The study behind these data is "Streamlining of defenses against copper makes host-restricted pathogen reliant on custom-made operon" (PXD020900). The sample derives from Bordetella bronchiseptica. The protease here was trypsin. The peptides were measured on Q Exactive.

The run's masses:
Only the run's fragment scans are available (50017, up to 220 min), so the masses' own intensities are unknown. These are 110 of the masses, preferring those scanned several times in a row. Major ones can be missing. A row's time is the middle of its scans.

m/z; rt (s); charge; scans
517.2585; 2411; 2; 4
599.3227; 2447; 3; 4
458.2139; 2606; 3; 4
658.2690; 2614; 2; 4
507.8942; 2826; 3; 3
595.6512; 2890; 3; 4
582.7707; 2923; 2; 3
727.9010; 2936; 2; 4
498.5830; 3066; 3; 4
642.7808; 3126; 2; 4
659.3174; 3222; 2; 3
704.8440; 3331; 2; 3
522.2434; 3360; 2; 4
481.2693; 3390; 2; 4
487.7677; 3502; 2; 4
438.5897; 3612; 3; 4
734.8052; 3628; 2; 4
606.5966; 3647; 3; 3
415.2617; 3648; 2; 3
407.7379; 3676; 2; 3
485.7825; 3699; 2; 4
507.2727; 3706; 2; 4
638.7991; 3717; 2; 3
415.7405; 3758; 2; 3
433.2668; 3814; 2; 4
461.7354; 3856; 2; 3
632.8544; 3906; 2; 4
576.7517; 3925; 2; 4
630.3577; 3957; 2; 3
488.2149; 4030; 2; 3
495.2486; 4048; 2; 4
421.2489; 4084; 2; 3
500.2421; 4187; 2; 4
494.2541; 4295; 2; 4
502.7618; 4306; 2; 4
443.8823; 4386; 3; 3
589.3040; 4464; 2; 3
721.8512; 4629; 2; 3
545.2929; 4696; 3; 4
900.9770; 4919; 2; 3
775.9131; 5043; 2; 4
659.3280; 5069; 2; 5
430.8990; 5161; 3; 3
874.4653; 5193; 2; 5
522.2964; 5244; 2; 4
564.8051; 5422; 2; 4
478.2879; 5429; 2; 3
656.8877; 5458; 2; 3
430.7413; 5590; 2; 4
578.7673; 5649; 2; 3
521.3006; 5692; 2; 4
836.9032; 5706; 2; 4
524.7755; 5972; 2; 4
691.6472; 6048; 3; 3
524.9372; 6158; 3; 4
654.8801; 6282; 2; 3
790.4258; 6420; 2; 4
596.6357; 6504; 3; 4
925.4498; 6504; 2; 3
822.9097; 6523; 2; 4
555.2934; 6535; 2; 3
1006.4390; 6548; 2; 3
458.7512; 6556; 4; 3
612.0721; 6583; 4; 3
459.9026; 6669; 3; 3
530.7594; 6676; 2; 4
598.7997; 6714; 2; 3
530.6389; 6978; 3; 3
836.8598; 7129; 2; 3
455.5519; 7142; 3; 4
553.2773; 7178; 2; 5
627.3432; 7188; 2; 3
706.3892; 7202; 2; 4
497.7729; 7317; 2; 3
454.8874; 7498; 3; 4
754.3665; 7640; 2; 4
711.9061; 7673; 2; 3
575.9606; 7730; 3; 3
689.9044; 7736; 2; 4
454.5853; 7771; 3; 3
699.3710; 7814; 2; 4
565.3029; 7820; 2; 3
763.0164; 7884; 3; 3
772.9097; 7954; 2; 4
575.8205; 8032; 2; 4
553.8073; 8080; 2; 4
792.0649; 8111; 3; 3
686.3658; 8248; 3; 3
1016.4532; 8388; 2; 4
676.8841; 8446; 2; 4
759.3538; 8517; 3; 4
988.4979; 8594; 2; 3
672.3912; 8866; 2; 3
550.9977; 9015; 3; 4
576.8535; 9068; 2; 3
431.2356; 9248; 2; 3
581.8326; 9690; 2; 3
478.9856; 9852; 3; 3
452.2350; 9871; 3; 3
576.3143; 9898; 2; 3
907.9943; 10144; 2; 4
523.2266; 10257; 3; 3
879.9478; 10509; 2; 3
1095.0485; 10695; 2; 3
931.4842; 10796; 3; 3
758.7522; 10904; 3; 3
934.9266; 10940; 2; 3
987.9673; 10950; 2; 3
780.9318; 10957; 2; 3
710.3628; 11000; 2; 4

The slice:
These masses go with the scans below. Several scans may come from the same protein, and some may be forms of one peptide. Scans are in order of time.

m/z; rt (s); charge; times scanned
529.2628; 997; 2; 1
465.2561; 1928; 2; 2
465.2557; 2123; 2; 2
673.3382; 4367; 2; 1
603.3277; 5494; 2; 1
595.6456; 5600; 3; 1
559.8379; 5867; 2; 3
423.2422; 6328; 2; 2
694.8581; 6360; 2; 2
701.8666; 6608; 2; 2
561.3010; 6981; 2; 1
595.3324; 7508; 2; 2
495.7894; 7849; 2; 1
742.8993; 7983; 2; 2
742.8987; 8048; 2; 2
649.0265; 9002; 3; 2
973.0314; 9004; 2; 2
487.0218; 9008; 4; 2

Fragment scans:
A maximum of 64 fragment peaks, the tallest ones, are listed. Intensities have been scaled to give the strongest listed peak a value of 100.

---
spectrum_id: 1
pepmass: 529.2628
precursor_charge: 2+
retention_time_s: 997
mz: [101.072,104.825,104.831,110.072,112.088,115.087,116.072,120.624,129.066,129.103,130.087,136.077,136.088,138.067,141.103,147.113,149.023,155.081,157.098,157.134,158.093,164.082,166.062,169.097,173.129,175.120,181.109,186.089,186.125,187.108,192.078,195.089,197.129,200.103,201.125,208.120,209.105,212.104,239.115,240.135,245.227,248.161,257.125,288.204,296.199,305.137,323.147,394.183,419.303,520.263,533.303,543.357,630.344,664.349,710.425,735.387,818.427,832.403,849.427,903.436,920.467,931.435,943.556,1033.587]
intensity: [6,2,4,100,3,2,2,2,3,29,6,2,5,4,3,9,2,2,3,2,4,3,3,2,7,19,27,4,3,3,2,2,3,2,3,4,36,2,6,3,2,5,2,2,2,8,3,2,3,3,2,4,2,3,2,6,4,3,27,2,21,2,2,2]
Leading candidate: HANAMSGTLR
How sure: confident, 99%
From: Large ribosomal subunit protein uL6 (rplF, Q7WRA8)
Annotation:
175.120 y1 +R
288.204 y2 +L
533.303 y5 +SGT
664.349 y6 +M
735.387 y7 +A
849.427 y8 +N
920.467 y9 +A
209.105 b2 +HA
323.147 b3 +N
394.183 b4 +A
158.093 y1-NH3
832.403 y8-NH3
903.436 y9-NH3
305.137 b3-H2O
181.109 a2
520.263 p-H2O 2+
186.089 int AN
257.125 int ANA
110.072 imm. H
112.088 imm. R-NH3

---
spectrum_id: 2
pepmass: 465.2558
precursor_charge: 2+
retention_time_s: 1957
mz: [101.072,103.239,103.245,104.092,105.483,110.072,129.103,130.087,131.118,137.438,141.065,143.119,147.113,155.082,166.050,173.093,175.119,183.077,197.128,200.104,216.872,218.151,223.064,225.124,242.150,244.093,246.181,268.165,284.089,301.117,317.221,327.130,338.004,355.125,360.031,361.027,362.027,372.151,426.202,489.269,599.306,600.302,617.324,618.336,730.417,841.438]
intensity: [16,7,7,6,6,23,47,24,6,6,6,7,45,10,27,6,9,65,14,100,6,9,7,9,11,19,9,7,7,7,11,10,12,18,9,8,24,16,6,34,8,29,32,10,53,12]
Leading candidate: AQIQGDAVK
How sure: confident, 99%
From: Large ribosomal subunit protein uL6 (rplF, Q7WRA8)
Annotation:
147.113 y1 +K
246.181 y2 +V
317.221 y3 +A
489.269 y5 +GD
617.324 y6 +Q
730.417 y7 +I
200.104 b2 +AQ
129.103 y1-H2O
130.087 y1-NH3
599.306 y6-H2O
600.302 y6-NH3
841.438 y8-NH3
183.077 b2-NH3
242.150 int QI
244.093 int GDA
301.117 int QGD
372.151 int QGDA
101.072 imm. Q

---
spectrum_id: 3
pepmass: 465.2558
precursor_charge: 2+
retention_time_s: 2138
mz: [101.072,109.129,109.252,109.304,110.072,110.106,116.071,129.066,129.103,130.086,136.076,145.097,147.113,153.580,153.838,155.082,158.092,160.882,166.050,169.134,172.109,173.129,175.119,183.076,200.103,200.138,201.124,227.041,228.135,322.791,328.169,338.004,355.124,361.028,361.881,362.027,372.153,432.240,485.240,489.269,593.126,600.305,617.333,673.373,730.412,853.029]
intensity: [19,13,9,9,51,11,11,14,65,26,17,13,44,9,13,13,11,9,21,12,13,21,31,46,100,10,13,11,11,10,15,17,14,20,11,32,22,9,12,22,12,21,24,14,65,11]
Same precursor as scan 2, but 3 min later. The peaks in common include scan 2's b2, y1, y5, y6 and y7.
Leading candidate: AQIQGDAVK
How sure: confident, 99%
From: Large ribosomal subunit protein uL6 (rplF, Q7WRA8)
Annotation:
147.113 y1 +K
489.269 y5
617.333 y6 +Q
730.412 y7 +I
200.103 b2 +AQ
129.103 y1-H2O
130.086 y1-NH3
600.305 y6-NH3
183.076 b2-NH3
172.109 a2
372.153 int QGDA
101.072 imm. Q

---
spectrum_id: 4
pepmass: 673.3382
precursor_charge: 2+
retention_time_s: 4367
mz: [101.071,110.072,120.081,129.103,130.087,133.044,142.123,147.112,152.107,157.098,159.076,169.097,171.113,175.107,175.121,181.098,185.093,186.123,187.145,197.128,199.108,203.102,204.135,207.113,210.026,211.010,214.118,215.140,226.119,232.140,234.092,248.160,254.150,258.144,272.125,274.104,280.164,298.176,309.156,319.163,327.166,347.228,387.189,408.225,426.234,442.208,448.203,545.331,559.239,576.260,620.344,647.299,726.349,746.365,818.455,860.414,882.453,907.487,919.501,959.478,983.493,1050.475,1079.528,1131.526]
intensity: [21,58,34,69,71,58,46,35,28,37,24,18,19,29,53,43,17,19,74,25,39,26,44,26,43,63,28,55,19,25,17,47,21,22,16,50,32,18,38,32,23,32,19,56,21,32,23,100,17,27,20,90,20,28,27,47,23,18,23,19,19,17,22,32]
Leading candidate: LTGDVNVAQEDGK
How sure: probable, 90%
From: Large ribosomal subunit protein uL6 (rplF, Q7WRA8)
Annotation:
147.112 y1 +K
204.135 y2 +G
319.163 y3 +D
448.203 y4 +E
576.260 y5 +Q
647.299 y6 +A
746.365 y7 +V
860.414 y8 +N
959.478 y9 +V
1131.526 y11 +GD
215.140 b2 +LT
387.189 b4 +GD
129.103 y1-H2O
130.087 y1-NH3
186.123 y2-H2O
559.239 y5-NH3
197.128 b2-H2O
254.150 b3-H2O
187.145 a2
272.125 int GDV
274.104 int TGD
101.071 imm. Q

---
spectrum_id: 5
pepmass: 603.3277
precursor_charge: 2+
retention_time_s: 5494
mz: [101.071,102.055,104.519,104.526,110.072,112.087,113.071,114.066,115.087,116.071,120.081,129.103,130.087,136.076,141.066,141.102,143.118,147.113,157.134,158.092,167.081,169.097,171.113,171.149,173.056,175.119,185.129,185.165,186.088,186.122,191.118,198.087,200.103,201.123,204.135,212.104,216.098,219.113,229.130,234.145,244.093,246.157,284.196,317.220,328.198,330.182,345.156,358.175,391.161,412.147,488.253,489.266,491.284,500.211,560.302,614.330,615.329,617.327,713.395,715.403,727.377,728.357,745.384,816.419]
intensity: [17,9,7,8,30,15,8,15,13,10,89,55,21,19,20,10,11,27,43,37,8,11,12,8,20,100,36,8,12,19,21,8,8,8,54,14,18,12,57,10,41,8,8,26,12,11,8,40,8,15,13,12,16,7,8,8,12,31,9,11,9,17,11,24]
Leading candidate: ALVANM[+15.9949]VTGVSK
How sure: probable, 90%
From: Large ribosomal subunit protein uL6 (rplF, Q7WRA8)
Annotation:
147.113 y1 +K
234.145 y2 +S
491.284 y5 +TGV
185.129 b2 +AL
284.196 b3 +V
816.419 b8
129.103 y1-H2O
130.087 y1-NH3
157.134 a2

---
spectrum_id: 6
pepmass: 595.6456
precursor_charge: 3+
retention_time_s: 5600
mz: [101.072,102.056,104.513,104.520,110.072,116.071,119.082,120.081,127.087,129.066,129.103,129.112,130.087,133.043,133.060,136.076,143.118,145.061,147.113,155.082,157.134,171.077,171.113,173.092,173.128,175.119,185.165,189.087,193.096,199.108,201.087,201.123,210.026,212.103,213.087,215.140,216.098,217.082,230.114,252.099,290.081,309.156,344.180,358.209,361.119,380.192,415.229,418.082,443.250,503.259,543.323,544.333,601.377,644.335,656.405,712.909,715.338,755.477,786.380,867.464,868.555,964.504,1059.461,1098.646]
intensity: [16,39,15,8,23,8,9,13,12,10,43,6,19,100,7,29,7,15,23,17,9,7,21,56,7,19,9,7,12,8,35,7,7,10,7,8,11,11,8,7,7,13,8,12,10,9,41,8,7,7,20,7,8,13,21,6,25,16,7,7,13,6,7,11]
Leading candidate: AEC[+57.0215]PTQTEIVIKGPNK
How sure: confident, 99%
From: Large ribosomal subunit protein uL6 (rplF, Q7WRA8)
Annotation:
147.113 y1 +K
358.209 y3 +PN
415.229 y4 +G
543.323 y5 +K
656.405 y6 +I
755.477 y7 +V
868.555 y8 +I
1098.646 y10 +TE
712.909 y13 2+ +PTQ
201.087 b2 +AE
361.119 b3 +C[+57.0215]
129.103 y1-H2O
130.087 y1-NH3
173.092 a2
344.180 int TEI
443.250 int TEIV
101.072 imm. Q
102.056 imm. E
133.043 imm. C(cam)

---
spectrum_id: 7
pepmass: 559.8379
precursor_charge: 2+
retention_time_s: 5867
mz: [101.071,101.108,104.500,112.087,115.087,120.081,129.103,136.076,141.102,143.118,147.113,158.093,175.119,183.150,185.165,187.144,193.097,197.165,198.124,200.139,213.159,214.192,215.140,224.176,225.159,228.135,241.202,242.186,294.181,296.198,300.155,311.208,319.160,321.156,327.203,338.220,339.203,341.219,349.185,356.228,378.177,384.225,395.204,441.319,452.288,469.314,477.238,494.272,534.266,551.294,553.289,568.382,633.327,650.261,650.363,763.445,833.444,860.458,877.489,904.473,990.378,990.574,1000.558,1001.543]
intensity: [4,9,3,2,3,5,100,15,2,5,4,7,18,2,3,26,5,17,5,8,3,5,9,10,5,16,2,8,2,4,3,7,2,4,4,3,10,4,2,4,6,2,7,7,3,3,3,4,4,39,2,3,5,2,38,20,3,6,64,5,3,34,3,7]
Leading candidate: KLNLVGVGYR
How sure: confident, 99%
From: Large ribosomal subunit protein uL6 (rplF, Q7WRA8)
Annotation:
175.119 y1 +R
395.204 y3 +GY
494.272 y4 +V
551.294 y5 +G
650.363 y6 +V
763.445 y7 +L
877.489 y8 +N
990.574 y9 +L
242.186 b2 +KL
356.228 b3 +N
469.314 b4 +L
568.382 b5 +V
158.093 y1-NH3
321.156 y2-NH3
378.177 y3-NH3
534.266 y5-NH3
860.458 y8-NH3
224.176 b2-H2O
225.159 b2-NH3
338.220 b3-H2O
339.203 b3-NH3
452.288 b4-NH3
101.108 a1
214.192 a2
441.319 a4
185.165 int LV-CO
200.139 int LN-CO
213.159 int LV
228.135 int LN
327.203 int NLV
341.219 int LNL
384.225 int NLVG
112.087 imm. R-NH3
136.076 imm. Y

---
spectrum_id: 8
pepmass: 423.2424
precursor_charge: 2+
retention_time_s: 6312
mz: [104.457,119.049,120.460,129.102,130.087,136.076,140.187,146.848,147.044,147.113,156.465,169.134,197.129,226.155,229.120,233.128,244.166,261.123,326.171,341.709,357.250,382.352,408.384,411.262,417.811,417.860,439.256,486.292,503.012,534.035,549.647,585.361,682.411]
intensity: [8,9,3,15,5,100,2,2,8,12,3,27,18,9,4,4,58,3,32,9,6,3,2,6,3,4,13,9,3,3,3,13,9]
Leading candidate: YPVELPK
How sure: confident, 99%
From: Large ribosomal subunit protein uL6 (rplF, Q7WRA8)
Annotation:
147.113 y1 +K
244.166 y2 +P
357.250 y3 +L
486.292 y4 +E
585.361 y5 +V
682.411 y6 +P
341.709 y6 2+
261.123 b2 +YP
129.102 y1-H2O
130.087 y1-NH3
226.155 y2-H2O
233.128 a2
169.134 int PV-CO
197.129 int PV
229.120 int VE
326.171 int PVE
439.256 int PVEL
136.076 imm. Y

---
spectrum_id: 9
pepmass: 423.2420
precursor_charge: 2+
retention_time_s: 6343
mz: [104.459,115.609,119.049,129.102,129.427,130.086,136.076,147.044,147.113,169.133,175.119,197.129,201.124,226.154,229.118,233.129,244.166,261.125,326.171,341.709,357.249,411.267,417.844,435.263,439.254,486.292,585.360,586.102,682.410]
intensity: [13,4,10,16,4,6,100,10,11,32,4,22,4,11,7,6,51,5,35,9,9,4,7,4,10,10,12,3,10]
The same precursor as scan 8. Shared peaks include scan 8's b2, y1, y2, y3, y4, y5, y6 and y6 2+.
Leading candidate: YPVELPK
How sure: confident, 99%
From: Large ribosomal subunit protein uL6 (rplF, Q7WRA8)
Annotation:
147.113 y1 +K
244.166 y2 +P
357.249 y3 +L
486.292 y4 +E
585.360 y5 +V
682.410 y6 +P
341.709 y6 2+
261.125 b2 +YP
129.102 y1-H2O
130.086 y1-NH3
226.154 y2-H2O
233.129 a2
169.133 int PV-CO
197.129 int PV
201.124 int VE-CO
229.118 int VE
326.171 int PVE
439.254 int PVEL
136.076 imm. Y

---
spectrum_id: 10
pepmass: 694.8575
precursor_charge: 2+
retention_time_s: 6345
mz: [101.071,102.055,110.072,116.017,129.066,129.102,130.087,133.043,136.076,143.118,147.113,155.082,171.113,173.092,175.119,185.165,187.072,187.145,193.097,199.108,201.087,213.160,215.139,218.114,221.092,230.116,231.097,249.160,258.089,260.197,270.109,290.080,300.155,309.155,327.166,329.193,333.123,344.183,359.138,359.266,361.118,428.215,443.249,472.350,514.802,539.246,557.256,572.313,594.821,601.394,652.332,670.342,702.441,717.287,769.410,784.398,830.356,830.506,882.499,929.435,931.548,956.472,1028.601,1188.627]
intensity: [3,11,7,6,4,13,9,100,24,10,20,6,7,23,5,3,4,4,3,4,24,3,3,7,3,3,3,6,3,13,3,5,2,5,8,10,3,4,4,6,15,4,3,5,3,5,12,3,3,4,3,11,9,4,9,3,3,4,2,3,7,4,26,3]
Compared with scan 6, this peptide measures about 396.21 Da lighter. Recurring here: scan 6's b2, b3 and y1. Shifted by that mass, divided by the ion's charge: scan 6's y6 to 260.197 (y2 here), y7 to 359.266 (y3 here), y8 to 472.350 (y4 here), y10 to 702.441 (y6 here), y13 2+ to 514.802 (y9 2+ here).
Leading candidate: AEC[+57.0215]PTQTEIVIK
How sure: confident, 99%
From: Large ribosomal subunit protein uL6 (rplF, Q7WRA8)
Annotation:
147.113 y1 +K
260.197 y2 +I
359.266 y3 +V
472.350 y4 +I
601.394 y5 +E
702.441 y6 +T
830.506 y7 +Q
931.548 y8 +T
1028.601 y9 +P
514.802 y9 2+
1188.627 y10 +C[+57.0215]
594.821 y10 2+
201.087 b2 +AE
361.118 b3 +C[+57.0215]
129.102 y1-H2O
130.087 y1-NH3
173.092 a2
333.123 a3
309.155 int PTQ-H2O
327.166 int PTQ
344.183 int TEI
359.138 int C[+57.0215]PT
428.215 int PTQT
443.249 int TEIV
557.256 int PTQTE
670.342 int PTQTEI
101.071 imm. Q
102.055 imm. E
133.043 imm. C(cam)

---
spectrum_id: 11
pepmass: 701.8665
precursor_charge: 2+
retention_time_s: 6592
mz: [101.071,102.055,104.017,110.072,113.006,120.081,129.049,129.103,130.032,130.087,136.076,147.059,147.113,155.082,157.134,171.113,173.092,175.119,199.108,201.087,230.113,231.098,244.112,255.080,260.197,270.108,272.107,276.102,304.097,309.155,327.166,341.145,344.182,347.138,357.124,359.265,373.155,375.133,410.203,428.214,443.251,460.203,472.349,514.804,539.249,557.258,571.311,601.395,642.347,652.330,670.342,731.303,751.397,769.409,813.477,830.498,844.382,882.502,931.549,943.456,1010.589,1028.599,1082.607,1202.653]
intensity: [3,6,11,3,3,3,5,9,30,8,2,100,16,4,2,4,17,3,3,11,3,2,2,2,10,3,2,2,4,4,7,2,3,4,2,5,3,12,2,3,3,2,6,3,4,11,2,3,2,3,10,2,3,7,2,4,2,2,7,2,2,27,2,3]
Against scan 10, the neutral mass is about 14.02 Da heavier. Recurring here: that scan's y2, y3, y4, y5, y7, y8, y9 and y9 2+. Moved by the same mass: that scan's b3 to 375.133, y10 to 1202.653.
Leading candidate: AEC[+71.0371]PTQTEIVIK
How sure: probable, 90%
From: Large ribosomal subunit protein uL6 (rplF, Q7WRA8)
Annotation:
147.113 y1 +K
260.197 y2 +I
359.265 y3 +V
472.349 y4 +I
601.395 y5 +E
830.498 y7 +QT
931.549 y8 +T
1028.599 y9 +P
514.804 y9 2+
1202.653 y10 +C[+71.0371]
201.087 b2 +AE
375.133 b3 +C[+71.0371]
129.103 y1-H2O
130.087 y1-NH3
813.477 y7-NH3
1010.589 y9-H2O
357.124 b3-H2O
173.092 a2
347.138 a3
309.155 int PTQ-H2O
327.166 int PTQ
344.182 int TEI
373.155 int C[+71.0371]PT
428.214 int PTQT
443.251 int TEIV
460.203 int TQTE
557.258 int PTQTE
670.342 int PTQTEI
101.071 imm. Q
102.055 imm. E

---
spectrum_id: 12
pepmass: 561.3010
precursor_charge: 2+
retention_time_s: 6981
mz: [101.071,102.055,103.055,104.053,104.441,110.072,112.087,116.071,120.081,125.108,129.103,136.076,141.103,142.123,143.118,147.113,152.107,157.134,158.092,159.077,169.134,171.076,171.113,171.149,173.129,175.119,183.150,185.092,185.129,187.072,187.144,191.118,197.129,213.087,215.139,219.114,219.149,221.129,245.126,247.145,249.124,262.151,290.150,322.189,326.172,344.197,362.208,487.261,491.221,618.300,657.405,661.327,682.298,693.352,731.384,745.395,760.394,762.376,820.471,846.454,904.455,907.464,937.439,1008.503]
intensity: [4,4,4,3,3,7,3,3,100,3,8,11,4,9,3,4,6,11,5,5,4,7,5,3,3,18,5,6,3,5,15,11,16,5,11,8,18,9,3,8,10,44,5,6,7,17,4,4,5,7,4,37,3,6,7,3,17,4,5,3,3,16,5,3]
Leading candidate: LTFVVANDSR
How sure: confident, 99%
From: Large ribosomal subunit protein uL6 (rplF, Q7WRA8)
Annotation:
175.119 y1 +R
262.151 y2 +S
491.221 y4 +ND
661.327 y6 +VA
760.394 y7 +V
907.464 y8 +F
1008.503 y9 +T
215.139 b2 +LT
362.208 b3 +F
158.092 y1-NH3
245.126 y2-NH3
197.129 b2-H2O
344.197 b3-H2O
187.144 a2
143.118 int VA-CO
171.113 int VA
219.149 int FV-CO
221.129 int TF-CO
247.145 int FV
249.124 int TF
112.087 imm. R-NH3
120.081 imm. F

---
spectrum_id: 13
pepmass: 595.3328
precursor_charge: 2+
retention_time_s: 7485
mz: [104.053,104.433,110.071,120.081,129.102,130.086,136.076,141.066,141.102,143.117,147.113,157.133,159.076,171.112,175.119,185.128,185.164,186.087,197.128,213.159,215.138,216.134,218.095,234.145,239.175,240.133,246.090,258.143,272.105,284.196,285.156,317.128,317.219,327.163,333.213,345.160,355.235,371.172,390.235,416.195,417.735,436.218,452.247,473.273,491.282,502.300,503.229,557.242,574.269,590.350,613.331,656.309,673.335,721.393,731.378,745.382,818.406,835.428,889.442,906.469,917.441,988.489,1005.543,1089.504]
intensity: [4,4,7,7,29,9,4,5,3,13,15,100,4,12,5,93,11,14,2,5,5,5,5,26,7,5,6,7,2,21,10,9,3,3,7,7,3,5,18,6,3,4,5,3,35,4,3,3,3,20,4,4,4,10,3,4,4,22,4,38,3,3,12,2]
Relative to scan 5, this peptide measures about 15.99 Da lighter. Shared peaks include scan 5's b2, b3, y1, y2 and y5.
Leading candidate: ALVANMVTGVSK
How sure: confident, 99%
From: Large ribosomal subunit protein uL6 (rplF, Q7WRA8)
Annotation:
147.113 y1 +K
234.145 y2 +S
333.213 y3 +V
390.235 y4 +G
491.282 y5 +T
590.350 y6 +V
721.393 y7 +M
835.428 y8 +N
906.469 y9 +A
1005.543 y10 +V
185.128 b2 +AL
284.196 b3 +V
355.235 b4 +A
129.102 y1-H2O
130.086 y1-NH3
216.134 y2-H2O
473.273 y5-H2O
818.406 y8-NH3
889.442 y9-NH3
452.247 b5-NH3
157.133 a2
141.066 int TG-H2O
143.117 int VA-CO
159.076 int TG
171.112 int VA
185.164 int LV-CO
186.087 int AN
213.159 int LV
218.095 int NM-CO
240.133 int VTG-H2O
246.090 int NM
258.143 int VTG
285.156 int VAN
317.128 int ANM
345.160 int NMV
416.195 int VANM
104.053 imm. M

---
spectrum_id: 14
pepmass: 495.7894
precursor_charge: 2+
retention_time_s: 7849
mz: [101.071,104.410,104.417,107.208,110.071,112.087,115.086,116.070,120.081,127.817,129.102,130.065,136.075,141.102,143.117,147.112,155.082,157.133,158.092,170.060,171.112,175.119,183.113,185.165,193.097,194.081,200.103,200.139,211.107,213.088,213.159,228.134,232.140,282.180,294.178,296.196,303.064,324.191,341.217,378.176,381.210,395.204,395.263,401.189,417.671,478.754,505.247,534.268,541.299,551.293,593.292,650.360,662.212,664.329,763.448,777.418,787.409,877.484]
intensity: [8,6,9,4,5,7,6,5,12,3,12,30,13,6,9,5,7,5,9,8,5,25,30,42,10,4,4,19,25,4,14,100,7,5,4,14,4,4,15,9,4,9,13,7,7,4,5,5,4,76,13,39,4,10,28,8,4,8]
Against scan 7, this peptide measures about 128.10 Da lighter. Recurring here: that scan's y1, y3, y5, y6, y7 and y8. Shifted by that mass: that scan's b3 to 228.134 (b2 here), b4 to 341.217 (b3 here).
Leading candidate: LNLVGVGYR
How sure: confident, 99%
From: Large ribosomal subunit protein uL6 (rplF, Q7WRA8)
Annotation:
175.119 y1 +R
395.204 y3 +GY
551.293 y5 +GV
650.360 y6 +V
763.448 y7 +L
877.484 y8 +N
228.134 b2 +LN
341.217 b3 +L
158.092 y1-NH3
378.176 y3-NH3
534.268 y5-NH3
211.107 b2-NH3
324.191 b3-NH3
200.139 a2
185.165 int LV-CO
213.159 int LV
112.087 imm. R-NH3
136.075 imm. Y

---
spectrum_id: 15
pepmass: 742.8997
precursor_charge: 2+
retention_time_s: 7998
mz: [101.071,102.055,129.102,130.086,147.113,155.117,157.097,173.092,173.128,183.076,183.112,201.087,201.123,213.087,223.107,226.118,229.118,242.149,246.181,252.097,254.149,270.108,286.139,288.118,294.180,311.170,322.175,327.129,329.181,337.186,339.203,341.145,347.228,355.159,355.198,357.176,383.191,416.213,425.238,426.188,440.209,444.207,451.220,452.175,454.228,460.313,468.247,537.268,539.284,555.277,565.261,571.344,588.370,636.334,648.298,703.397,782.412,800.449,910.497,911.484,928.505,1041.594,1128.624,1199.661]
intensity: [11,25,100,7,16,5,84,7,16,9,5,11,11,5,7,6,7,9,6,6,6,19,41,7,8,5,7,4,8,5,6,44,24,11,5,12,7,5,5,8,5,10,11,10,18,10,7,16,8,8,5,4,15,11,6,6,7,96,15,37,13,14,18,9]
Leading candidate: GVEASIQPDQITVK
How sure: confident, 99%
From: Large ribosomal subunit protein uL6 (rplF, Q7WRA8)
Annotation:
147.113 y1 +K
246.181 y2 +V
347.228 y3 +T
460.313 y4 +I
588.370 y5 +Q
703.397 y6 +D
800.449 y7 +P
928.505 y8 +Q
1041.594 y9 +I
1128.624 y10 +S
1199.661 y11 +A
157.097 b2 +GV
286.139 b3 +E
357.176 b4 +A
444.207 b5 +S
130.086 y1-NH3
571.344 y5-NH3
910.497 y8-H2O
911.484 y8-NH3
539.284 b6-H2O
129.102 a2
329.181 a4
416.213 a5
173.092 int EA-CO
173.128 int SI-CO
183.076 int EA-H2O
183.112 int SI-H2O
201.087 int EA
201.123 int SI
213.087 int PD
226.118 int QP
229.118 int VE
242.149 int IQ
270.108 int EAS-H2O
288.118 int EAS
339.203 int IQP
341.145 int QPD
454.228 int IQPD
555.277 int PDQIT
101.071 imm. Q
102.055 imm. E

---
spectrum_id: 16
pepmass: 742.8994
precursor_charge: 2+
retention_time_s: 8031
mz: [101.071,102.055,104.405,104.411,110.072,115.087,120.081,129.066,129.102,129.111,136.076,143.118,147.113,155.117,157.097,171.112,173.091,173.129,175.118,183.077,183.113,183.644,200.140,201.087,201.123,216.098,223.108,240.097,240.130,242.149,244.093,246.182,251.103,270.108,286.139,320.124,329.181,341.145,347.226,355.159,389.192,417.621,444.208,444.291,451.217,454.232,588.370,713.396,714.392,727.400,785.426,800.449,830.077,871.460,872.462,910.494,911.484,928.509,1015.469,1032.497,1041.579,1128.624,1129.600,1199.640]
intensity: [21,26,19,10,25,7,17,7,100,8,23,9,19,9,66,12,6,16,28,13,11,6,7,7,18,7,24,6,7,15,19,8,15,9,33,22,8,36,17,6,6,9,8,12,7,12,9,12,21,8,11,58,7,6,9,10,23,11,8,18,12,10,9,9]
Same precursor as scan 15. The peaks in common include scan 15's b5, y1, y2, y3, y5, y7, y8 and y10.
Leading candidate: GVEASIQPDQITVK
How sure: confident, 99%
From: Large ribosomal subunit protein uL6 (rplF, Q7WRA8)
Annotation:
147.113 y1 +K
246.182 y2 +V
347.226 y3 +T
588.370 y5 +QI
800.449 y7 +PD
928.509 y8 +Q
1128.624 y10 +SI
714.392 y13 2+ +VEA
157.097 b2 +GV
286.139 b3 +E
444.208 b5 +AS
910.494 y8-H2O
911.484 y8-NH3
129.102 a2
173.091 int EA-CO
173.129 int SI-CO
183.077 int EA-H2O
183.113 int SI-H2O
201.087 int EA
201.123 int SI
216.098 int DQ-CO
242.149 int IQ
244.093 int DQ
329.181 int SIQ
341.145 int QPD
454.232 int IQPD
101.071 imm. Q
102.055 imm. E
Probable co-eluting peptide: SYSIC[+57.0215]SAPGDGVLR, 2+, precursor 741.36. Ions: y1 175.118, b2 251.103, y4 444.291, b4 451.217, y7 713.396, y9 871.460

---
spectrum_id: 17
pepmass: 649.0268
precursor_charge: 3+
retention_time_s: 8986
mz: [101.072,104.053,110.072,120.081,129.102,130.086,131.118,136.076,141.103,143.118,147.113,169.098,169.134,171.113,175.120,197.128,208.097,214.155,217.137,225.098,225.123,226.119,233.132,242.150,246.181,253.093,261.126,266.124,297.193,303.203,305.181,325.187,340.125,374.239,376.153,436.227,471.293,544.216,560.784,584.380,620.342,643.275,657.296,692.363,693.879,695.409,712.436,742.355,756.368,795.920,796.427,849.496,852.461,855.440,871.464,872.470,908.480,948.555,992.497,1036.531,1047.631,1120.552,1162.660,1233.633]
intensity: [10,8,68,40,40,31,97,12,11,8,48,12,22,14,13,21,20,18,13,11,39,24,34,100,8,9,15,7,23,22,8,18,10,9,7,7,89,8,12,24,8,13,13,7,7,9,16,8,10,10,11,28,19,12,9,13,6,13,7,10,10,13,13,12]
Leading candidate: LQLGFSHDVVHQLPAGVK
How sure: confident, 99%
From: Large ribosomal subunit protein uL6 (rplF, Q7WRA8)
Annotation:
147.113 y1 +K
246.181 y2 +V
303.203 y3 +G
374.239 y4 +A
471.293 y5 +P
584.380 y6 +L
712.436 y7 +Q
849.496 y8 +H
948.555 y9 +V
1047.631 y10 +V
1162.660 y11 +D
693.879 y13 2+ +SH
795.920 y15 2+ +GF
852.461 y16 2+ +L
242.150 b2 +LQ
1233.633 b11
129.102 y1-H2O
130.086 y1-NH3
695.409 y7-NH3
225.123 b2-NH3
214.155 a2
141.103 int PA-CO
143.118 int LG-CO
169.098 int PA
171.113 int LG
225.098 int SH
226.119 int PAG
253.093 int HD
266.124 int HQ
325.187 int PAGV
340.125 int SHD
101.072 imm. Q
110.072 imm. H
120.081 imm. F
796.427 y15 2+ isotope
Probable co-eluting peptide: M[+15.9949]LDTTVALMSAK, 2+, precursor 648.83. Ions: b2 261.126, y3 305.181, b3 376.153, y6 620.342, y10 1036.531

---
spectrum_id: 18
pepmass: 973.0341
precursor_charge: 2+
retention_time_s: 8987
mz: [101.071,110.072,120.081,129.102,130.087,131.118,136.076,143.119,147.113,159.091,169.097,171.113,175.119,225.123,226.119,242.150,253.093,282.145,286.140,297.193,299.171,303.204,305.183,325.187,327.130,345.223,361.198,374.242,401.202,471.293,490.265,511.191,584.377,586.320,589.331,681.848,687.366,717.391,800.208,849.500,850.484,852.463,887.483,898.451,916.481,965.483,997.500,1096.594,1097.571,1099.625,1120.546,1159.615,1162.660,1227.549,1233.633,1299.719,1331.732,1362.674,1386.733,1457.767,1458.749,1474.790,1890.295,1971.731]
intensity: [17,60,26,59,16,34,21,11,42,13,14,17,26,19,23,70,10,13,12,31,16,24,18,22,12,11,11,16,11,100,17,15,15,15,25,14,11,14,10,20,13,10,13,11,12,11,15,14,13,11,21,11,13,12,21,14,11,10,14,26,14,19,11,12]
The same neutral mass as scan 17, in a different charge state and at about the same time. The peaks in common include scan 17's y1, y3, y4, y5, y6, y8, y11 and y16 2+.
Leading candidate: LQLGFSHDVVHQLPAGVK
How sure: confident, 99%
From: Large ribosomal subunit protein uL6 (rplF, Q7WRA8)
Annotation:
147.113 y1 +K
303.204 y3 +GV
374.242 y4 +A
471.293 y5 +P
584.377 y6 +L
849.500 y8 +HQ
1162.660 y11 +DVV
1299.719 y12 +H
1386.733 y13 +S
852.463 y16 2+ +LGF
916.481 y17 2+ +Q
242.150 b2 +LQ
898.451 b8
997.500 b9 +V
1096.594 b10 +V
1233.633 b11 +H
1474.790 b13 +QL
129.102 y1-H2O
130.087 y1-NH3
225.123 b2-NH3
1457.767 b13-NH3
143.119 int LG-CO
169.097 int PA
171.113 int LG
226.119 int PAG
253.093 int HD
299.171 int QLG
325.187 int PAGV
101.071 imm. Q
110.072 imm. H
120.081 imm. F

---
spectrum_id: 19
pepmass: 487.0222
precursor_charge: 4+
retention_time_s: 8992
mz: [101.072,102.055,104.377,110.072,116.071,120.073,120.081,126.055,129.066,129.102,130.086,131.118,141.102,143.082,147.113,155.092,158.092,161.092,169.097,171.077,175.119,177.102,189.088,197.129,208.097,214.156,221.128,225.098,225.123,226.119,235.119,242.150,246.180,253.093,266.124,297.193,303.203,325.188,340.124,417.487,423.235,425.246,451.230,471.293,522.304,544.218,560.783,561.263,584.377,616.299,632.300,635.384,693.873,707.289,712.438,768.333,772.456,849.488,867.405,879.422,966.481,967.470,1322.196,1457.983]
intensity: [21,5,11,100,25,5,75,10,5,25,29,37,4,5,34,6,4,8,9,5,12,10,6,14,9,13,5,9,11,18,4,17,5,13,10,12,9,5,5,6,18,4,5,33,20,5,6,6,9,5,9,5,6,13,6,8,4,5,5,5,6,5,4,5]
The same neutral mass as scan 17, in a different charge state and at about the same time. Recurring here: scan 17's y1, y2, y3, y5, y6, y7, y8 and y13 2+.
Leading candidate: LQLGFSHDVVHQLPAGVK
How sure: confident, 99%
From: Large ribosomal subunit protein uL6 (rplF, Q7WRA8)
Annotation:
147.113 y1 +K
246.180 y2 +V
303.203 y3 +G
471.293 y5 +PA
584.377 y6 +L
712.438 y7 +Q
849.488 y8 +H
425.246 y8 2+
693.873 y13 2+
242.150 b2 +LQ
129.102 y1-H2O
130.086 y1-NH3
225.123 b2-NH3
214.156 a2
129.066 int AG
141.102 int PA-CO
169.097 int PA
225.098 int SH
226.119 int PAG
253.093 int HD
266.124 int HQ
325.188 int PAGV
340.124 int SHD
451.230 int HDVV
101.072 imm. Q
110.072 imm. H
120.081 imm. F

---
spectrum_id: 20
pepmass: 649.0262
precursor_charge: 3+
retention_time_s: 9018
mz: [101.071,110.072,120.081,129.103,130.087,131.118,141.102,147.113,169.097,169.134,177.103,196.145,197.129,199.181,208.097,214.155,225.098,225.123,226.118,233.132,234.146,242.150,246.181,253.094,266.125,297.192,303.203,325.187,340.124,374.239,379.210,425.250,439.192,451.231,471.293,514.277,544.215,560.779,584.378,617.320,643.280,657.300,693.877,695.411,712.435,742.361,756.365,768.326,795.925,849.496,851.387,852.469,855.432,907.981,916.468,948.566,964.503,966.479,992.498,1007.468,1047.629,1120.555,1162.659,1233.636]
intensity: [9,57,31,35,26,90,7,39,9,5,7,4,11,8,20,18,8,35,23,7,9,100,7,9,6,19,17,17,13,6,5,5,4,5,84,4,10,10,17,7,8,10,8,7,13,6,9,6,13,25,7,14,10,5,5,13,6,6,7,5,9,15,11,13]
The same precursor as scan 17. Shared peaks include scan 17's y7, y8, y9, y10, y11, y13 2+, y15 2+ and y16 2+.
Leading candidate: LQLGFSHDVVHQLPAGVK
How sure: confident, 99%
From: Large ribosomal subunit protein uL6 (rplF, Q7WRA8)
Annotation:
147.113 y1 +K
246.181 y2 +V
303.203 y3 +G
374.239 y4 +A
471.293 y5 +P
584.378 y6 +L
712.435 y7 +Q
849.496 y8 +H
425.250 y8 2+
948.566 y9 +V
1047.629 y10 +V
1162.659 y11 +D
693.877 y13 2+ +SH
795.925 y15 2+ +GF
852.469 y16 2+ +L
242.150 b2 +LQ
1233.636 b11
617.320 b11 2+
129.103 y1-H2O
130.087 y1-NH3
695.411 y7-NH3
907.981 y17-NH3 2+
225.123 b2-NH3
214.155 a2
141.102 int PA-CO
169.097 int PA
225.098 int SH
226.118 int PAG
253.094 int HD
266.125 int HQ
325.187 int PAGV
340.124 int SHD
379.210 int HQL
439.192 int SHDV
451.231 int HDVV
101.071 imm. Q
110.072 imm. H
120.081 imm. F

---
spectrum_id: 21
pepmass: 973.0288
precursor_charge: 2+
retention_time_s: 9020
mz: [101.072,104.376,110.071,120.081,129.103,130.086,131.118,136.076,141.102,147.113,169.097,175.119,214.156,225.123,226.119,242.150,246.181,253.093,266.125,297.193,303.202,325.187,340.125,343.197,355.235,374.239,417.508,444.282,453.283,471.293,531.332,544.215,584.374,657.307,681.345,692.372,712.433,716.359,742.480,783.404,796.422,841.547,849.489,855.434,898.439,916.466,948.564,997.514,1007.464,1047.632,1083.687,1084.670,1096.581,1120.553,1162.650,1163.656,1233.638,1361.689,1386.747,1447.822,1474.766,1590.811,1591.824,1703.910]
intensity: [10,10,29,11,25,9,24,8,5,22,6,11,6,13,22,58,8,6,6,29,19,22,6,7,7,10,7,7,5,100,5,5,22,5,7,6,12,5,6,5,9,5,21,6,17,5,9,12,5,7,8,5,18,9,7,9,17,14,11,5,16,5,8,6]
The same precursor as scan 18. Recurring here: scan 18's y1, y3, y4, y5, y6, y8, y11 and y13.
Leading candidate: LQLGFSHDVVHQLPAGVK
How sure: probable, 90%
From: Large ribosomal subunit protein uL6 (rplF, Q7WRA8)
Annotation:
147.113 y1 +K
246.181 y2 +V
303.202 y3 +G
374.239 y4 +A
471.293 y5 +P
584.374 y6 +L
712.433 y7 +Q
849.489 y8 +H
948.564 y9 +V
1047.632 y10 +V
1162.650 y11 +D
1386.747 y13 +SH
1590.811 y15 +GF
1703.910 y16 +L
242.150 b2 +LQ
355.235 b3 +L
783.404 b7
898.439 b8 +D
997.514 b9 +V
1096.581 b10 +V
1233.638 b11 +H
1361.689 b12 +Q
681.345 b12 2+
1474.766 b13 +L
129.103 y1-H2O
130.086 y1-NH3
225.123 b2-NH3
214.156 a2
141.102 int PA-CO
169.097 int PA
226.119 int PAG
253.093 int HD
266.125 int HQ
325.187 int PAGV
340.125 int SHD
101.072 imm. Q
110.071 imm. H
120.081 imm. F
1163.656 y11 isotope
1591.824 y15 isotope

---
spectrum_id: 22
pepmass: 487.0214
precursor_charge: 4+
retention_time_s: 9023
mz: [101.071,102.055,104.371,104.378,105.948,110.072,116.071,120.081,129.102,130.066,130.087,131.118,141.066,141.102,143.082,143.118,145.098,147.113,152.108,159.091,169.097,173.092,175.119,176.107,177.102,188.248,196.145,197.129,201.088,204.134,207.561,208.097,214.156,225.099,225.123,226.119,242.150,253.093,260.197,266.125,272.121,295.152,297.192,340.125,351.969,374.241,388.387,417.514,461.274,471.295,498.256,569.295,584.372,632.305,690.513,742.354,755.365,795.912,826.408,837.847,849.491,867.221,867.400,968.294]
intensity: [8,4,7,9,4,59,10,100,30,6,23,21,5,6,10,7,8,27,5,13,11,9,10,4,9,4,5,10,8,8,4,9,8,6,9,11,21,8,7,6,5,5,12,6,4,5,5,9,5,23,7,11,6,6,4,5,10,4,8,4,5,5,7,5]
Same neutral mass as scan 20, in a different charge state and at about the same time. The peaks in common include that scan's b2, y1, y4, y5, y6, y8 and y15 2+.
Leading candidate: LQLGFSHDVVHQLPAGVK
How sure: probable, 90%
From: Large ribosomal subunit protein uL6 (rplF, Q7WRA8)
Annotation:
147.113 y1 +K
152.108 y3 2+ +GV
374.241 y4 +A
471.295 y5 +P
584.372 y6 +L
849.491 y8 +HQ
795.912 y15 2+
242.150 b2 +LQ
129.102 y1-H2O
130.087 y1-NH3
225.123 b2-NH3
214.156 a2
141.102 int PA-CO
169.097 int PA
225.099 int SH
226.119 int PAG
253.093 int HD
266.125 int HQ
340.125 int SHD
101.071 imm. Q
110.072 imm. H
120.081 imm. F

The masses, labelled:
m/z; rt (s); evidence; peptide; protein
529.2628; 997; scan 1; HANAMSGTLR; rplF
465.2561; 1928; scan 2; AQIQGDAVK; rplF
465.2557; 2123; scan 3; AQIQGDAVK; rplF
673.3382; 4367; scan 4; LTGDVNVAQEDGK; rplF
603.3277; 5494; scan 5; ALVANM[+15.9949]VTGVSK; rplF
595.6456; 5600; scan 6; AEC[+57.0215]PTQTEIVIKGPNK; rplF
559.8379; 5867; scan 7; KLNLVGVGYR; rplF
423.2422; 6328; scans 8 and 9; YPVELPK; rplF
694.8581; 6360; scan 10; AEC[+57.0215]PTQTEIVIK; rplF
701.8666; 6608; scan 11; AEC[+71.0371]PTQTEIVIK; rplF
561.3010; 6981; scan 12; LTFVVANDSR; rplF
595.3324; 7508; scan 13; ALVANMVTGVSK; rplF
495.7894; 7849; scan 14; LNLVGVGYR; rplF
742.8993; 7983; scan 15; GVEASIQPDQITVK; rplF
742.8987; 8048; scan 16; GVEASIQPDQITVK; rplF
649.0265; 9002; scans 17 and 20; LQLGFSHDVVHQLPAGVK; rplF
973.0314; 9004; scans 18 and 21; LQLGFSHDVVHQLPAGVK; rplF
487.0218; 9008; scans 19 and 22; LQLGFSHDVVHQLPAGVK; rplF

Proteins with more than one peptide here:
- Scans 1, 2, 3, 4, 5, 6, 7, 8, 9, 10, 11, 12, 13, 14, 15, 16, 17, 18, 19, 20, 21 and 22: 12 peptides of Large ribosomal subunit protein uL6 (rplF, Q7WRA8). These scans cover residues 7-27, 37-81 and 86-138 of its 177 residues.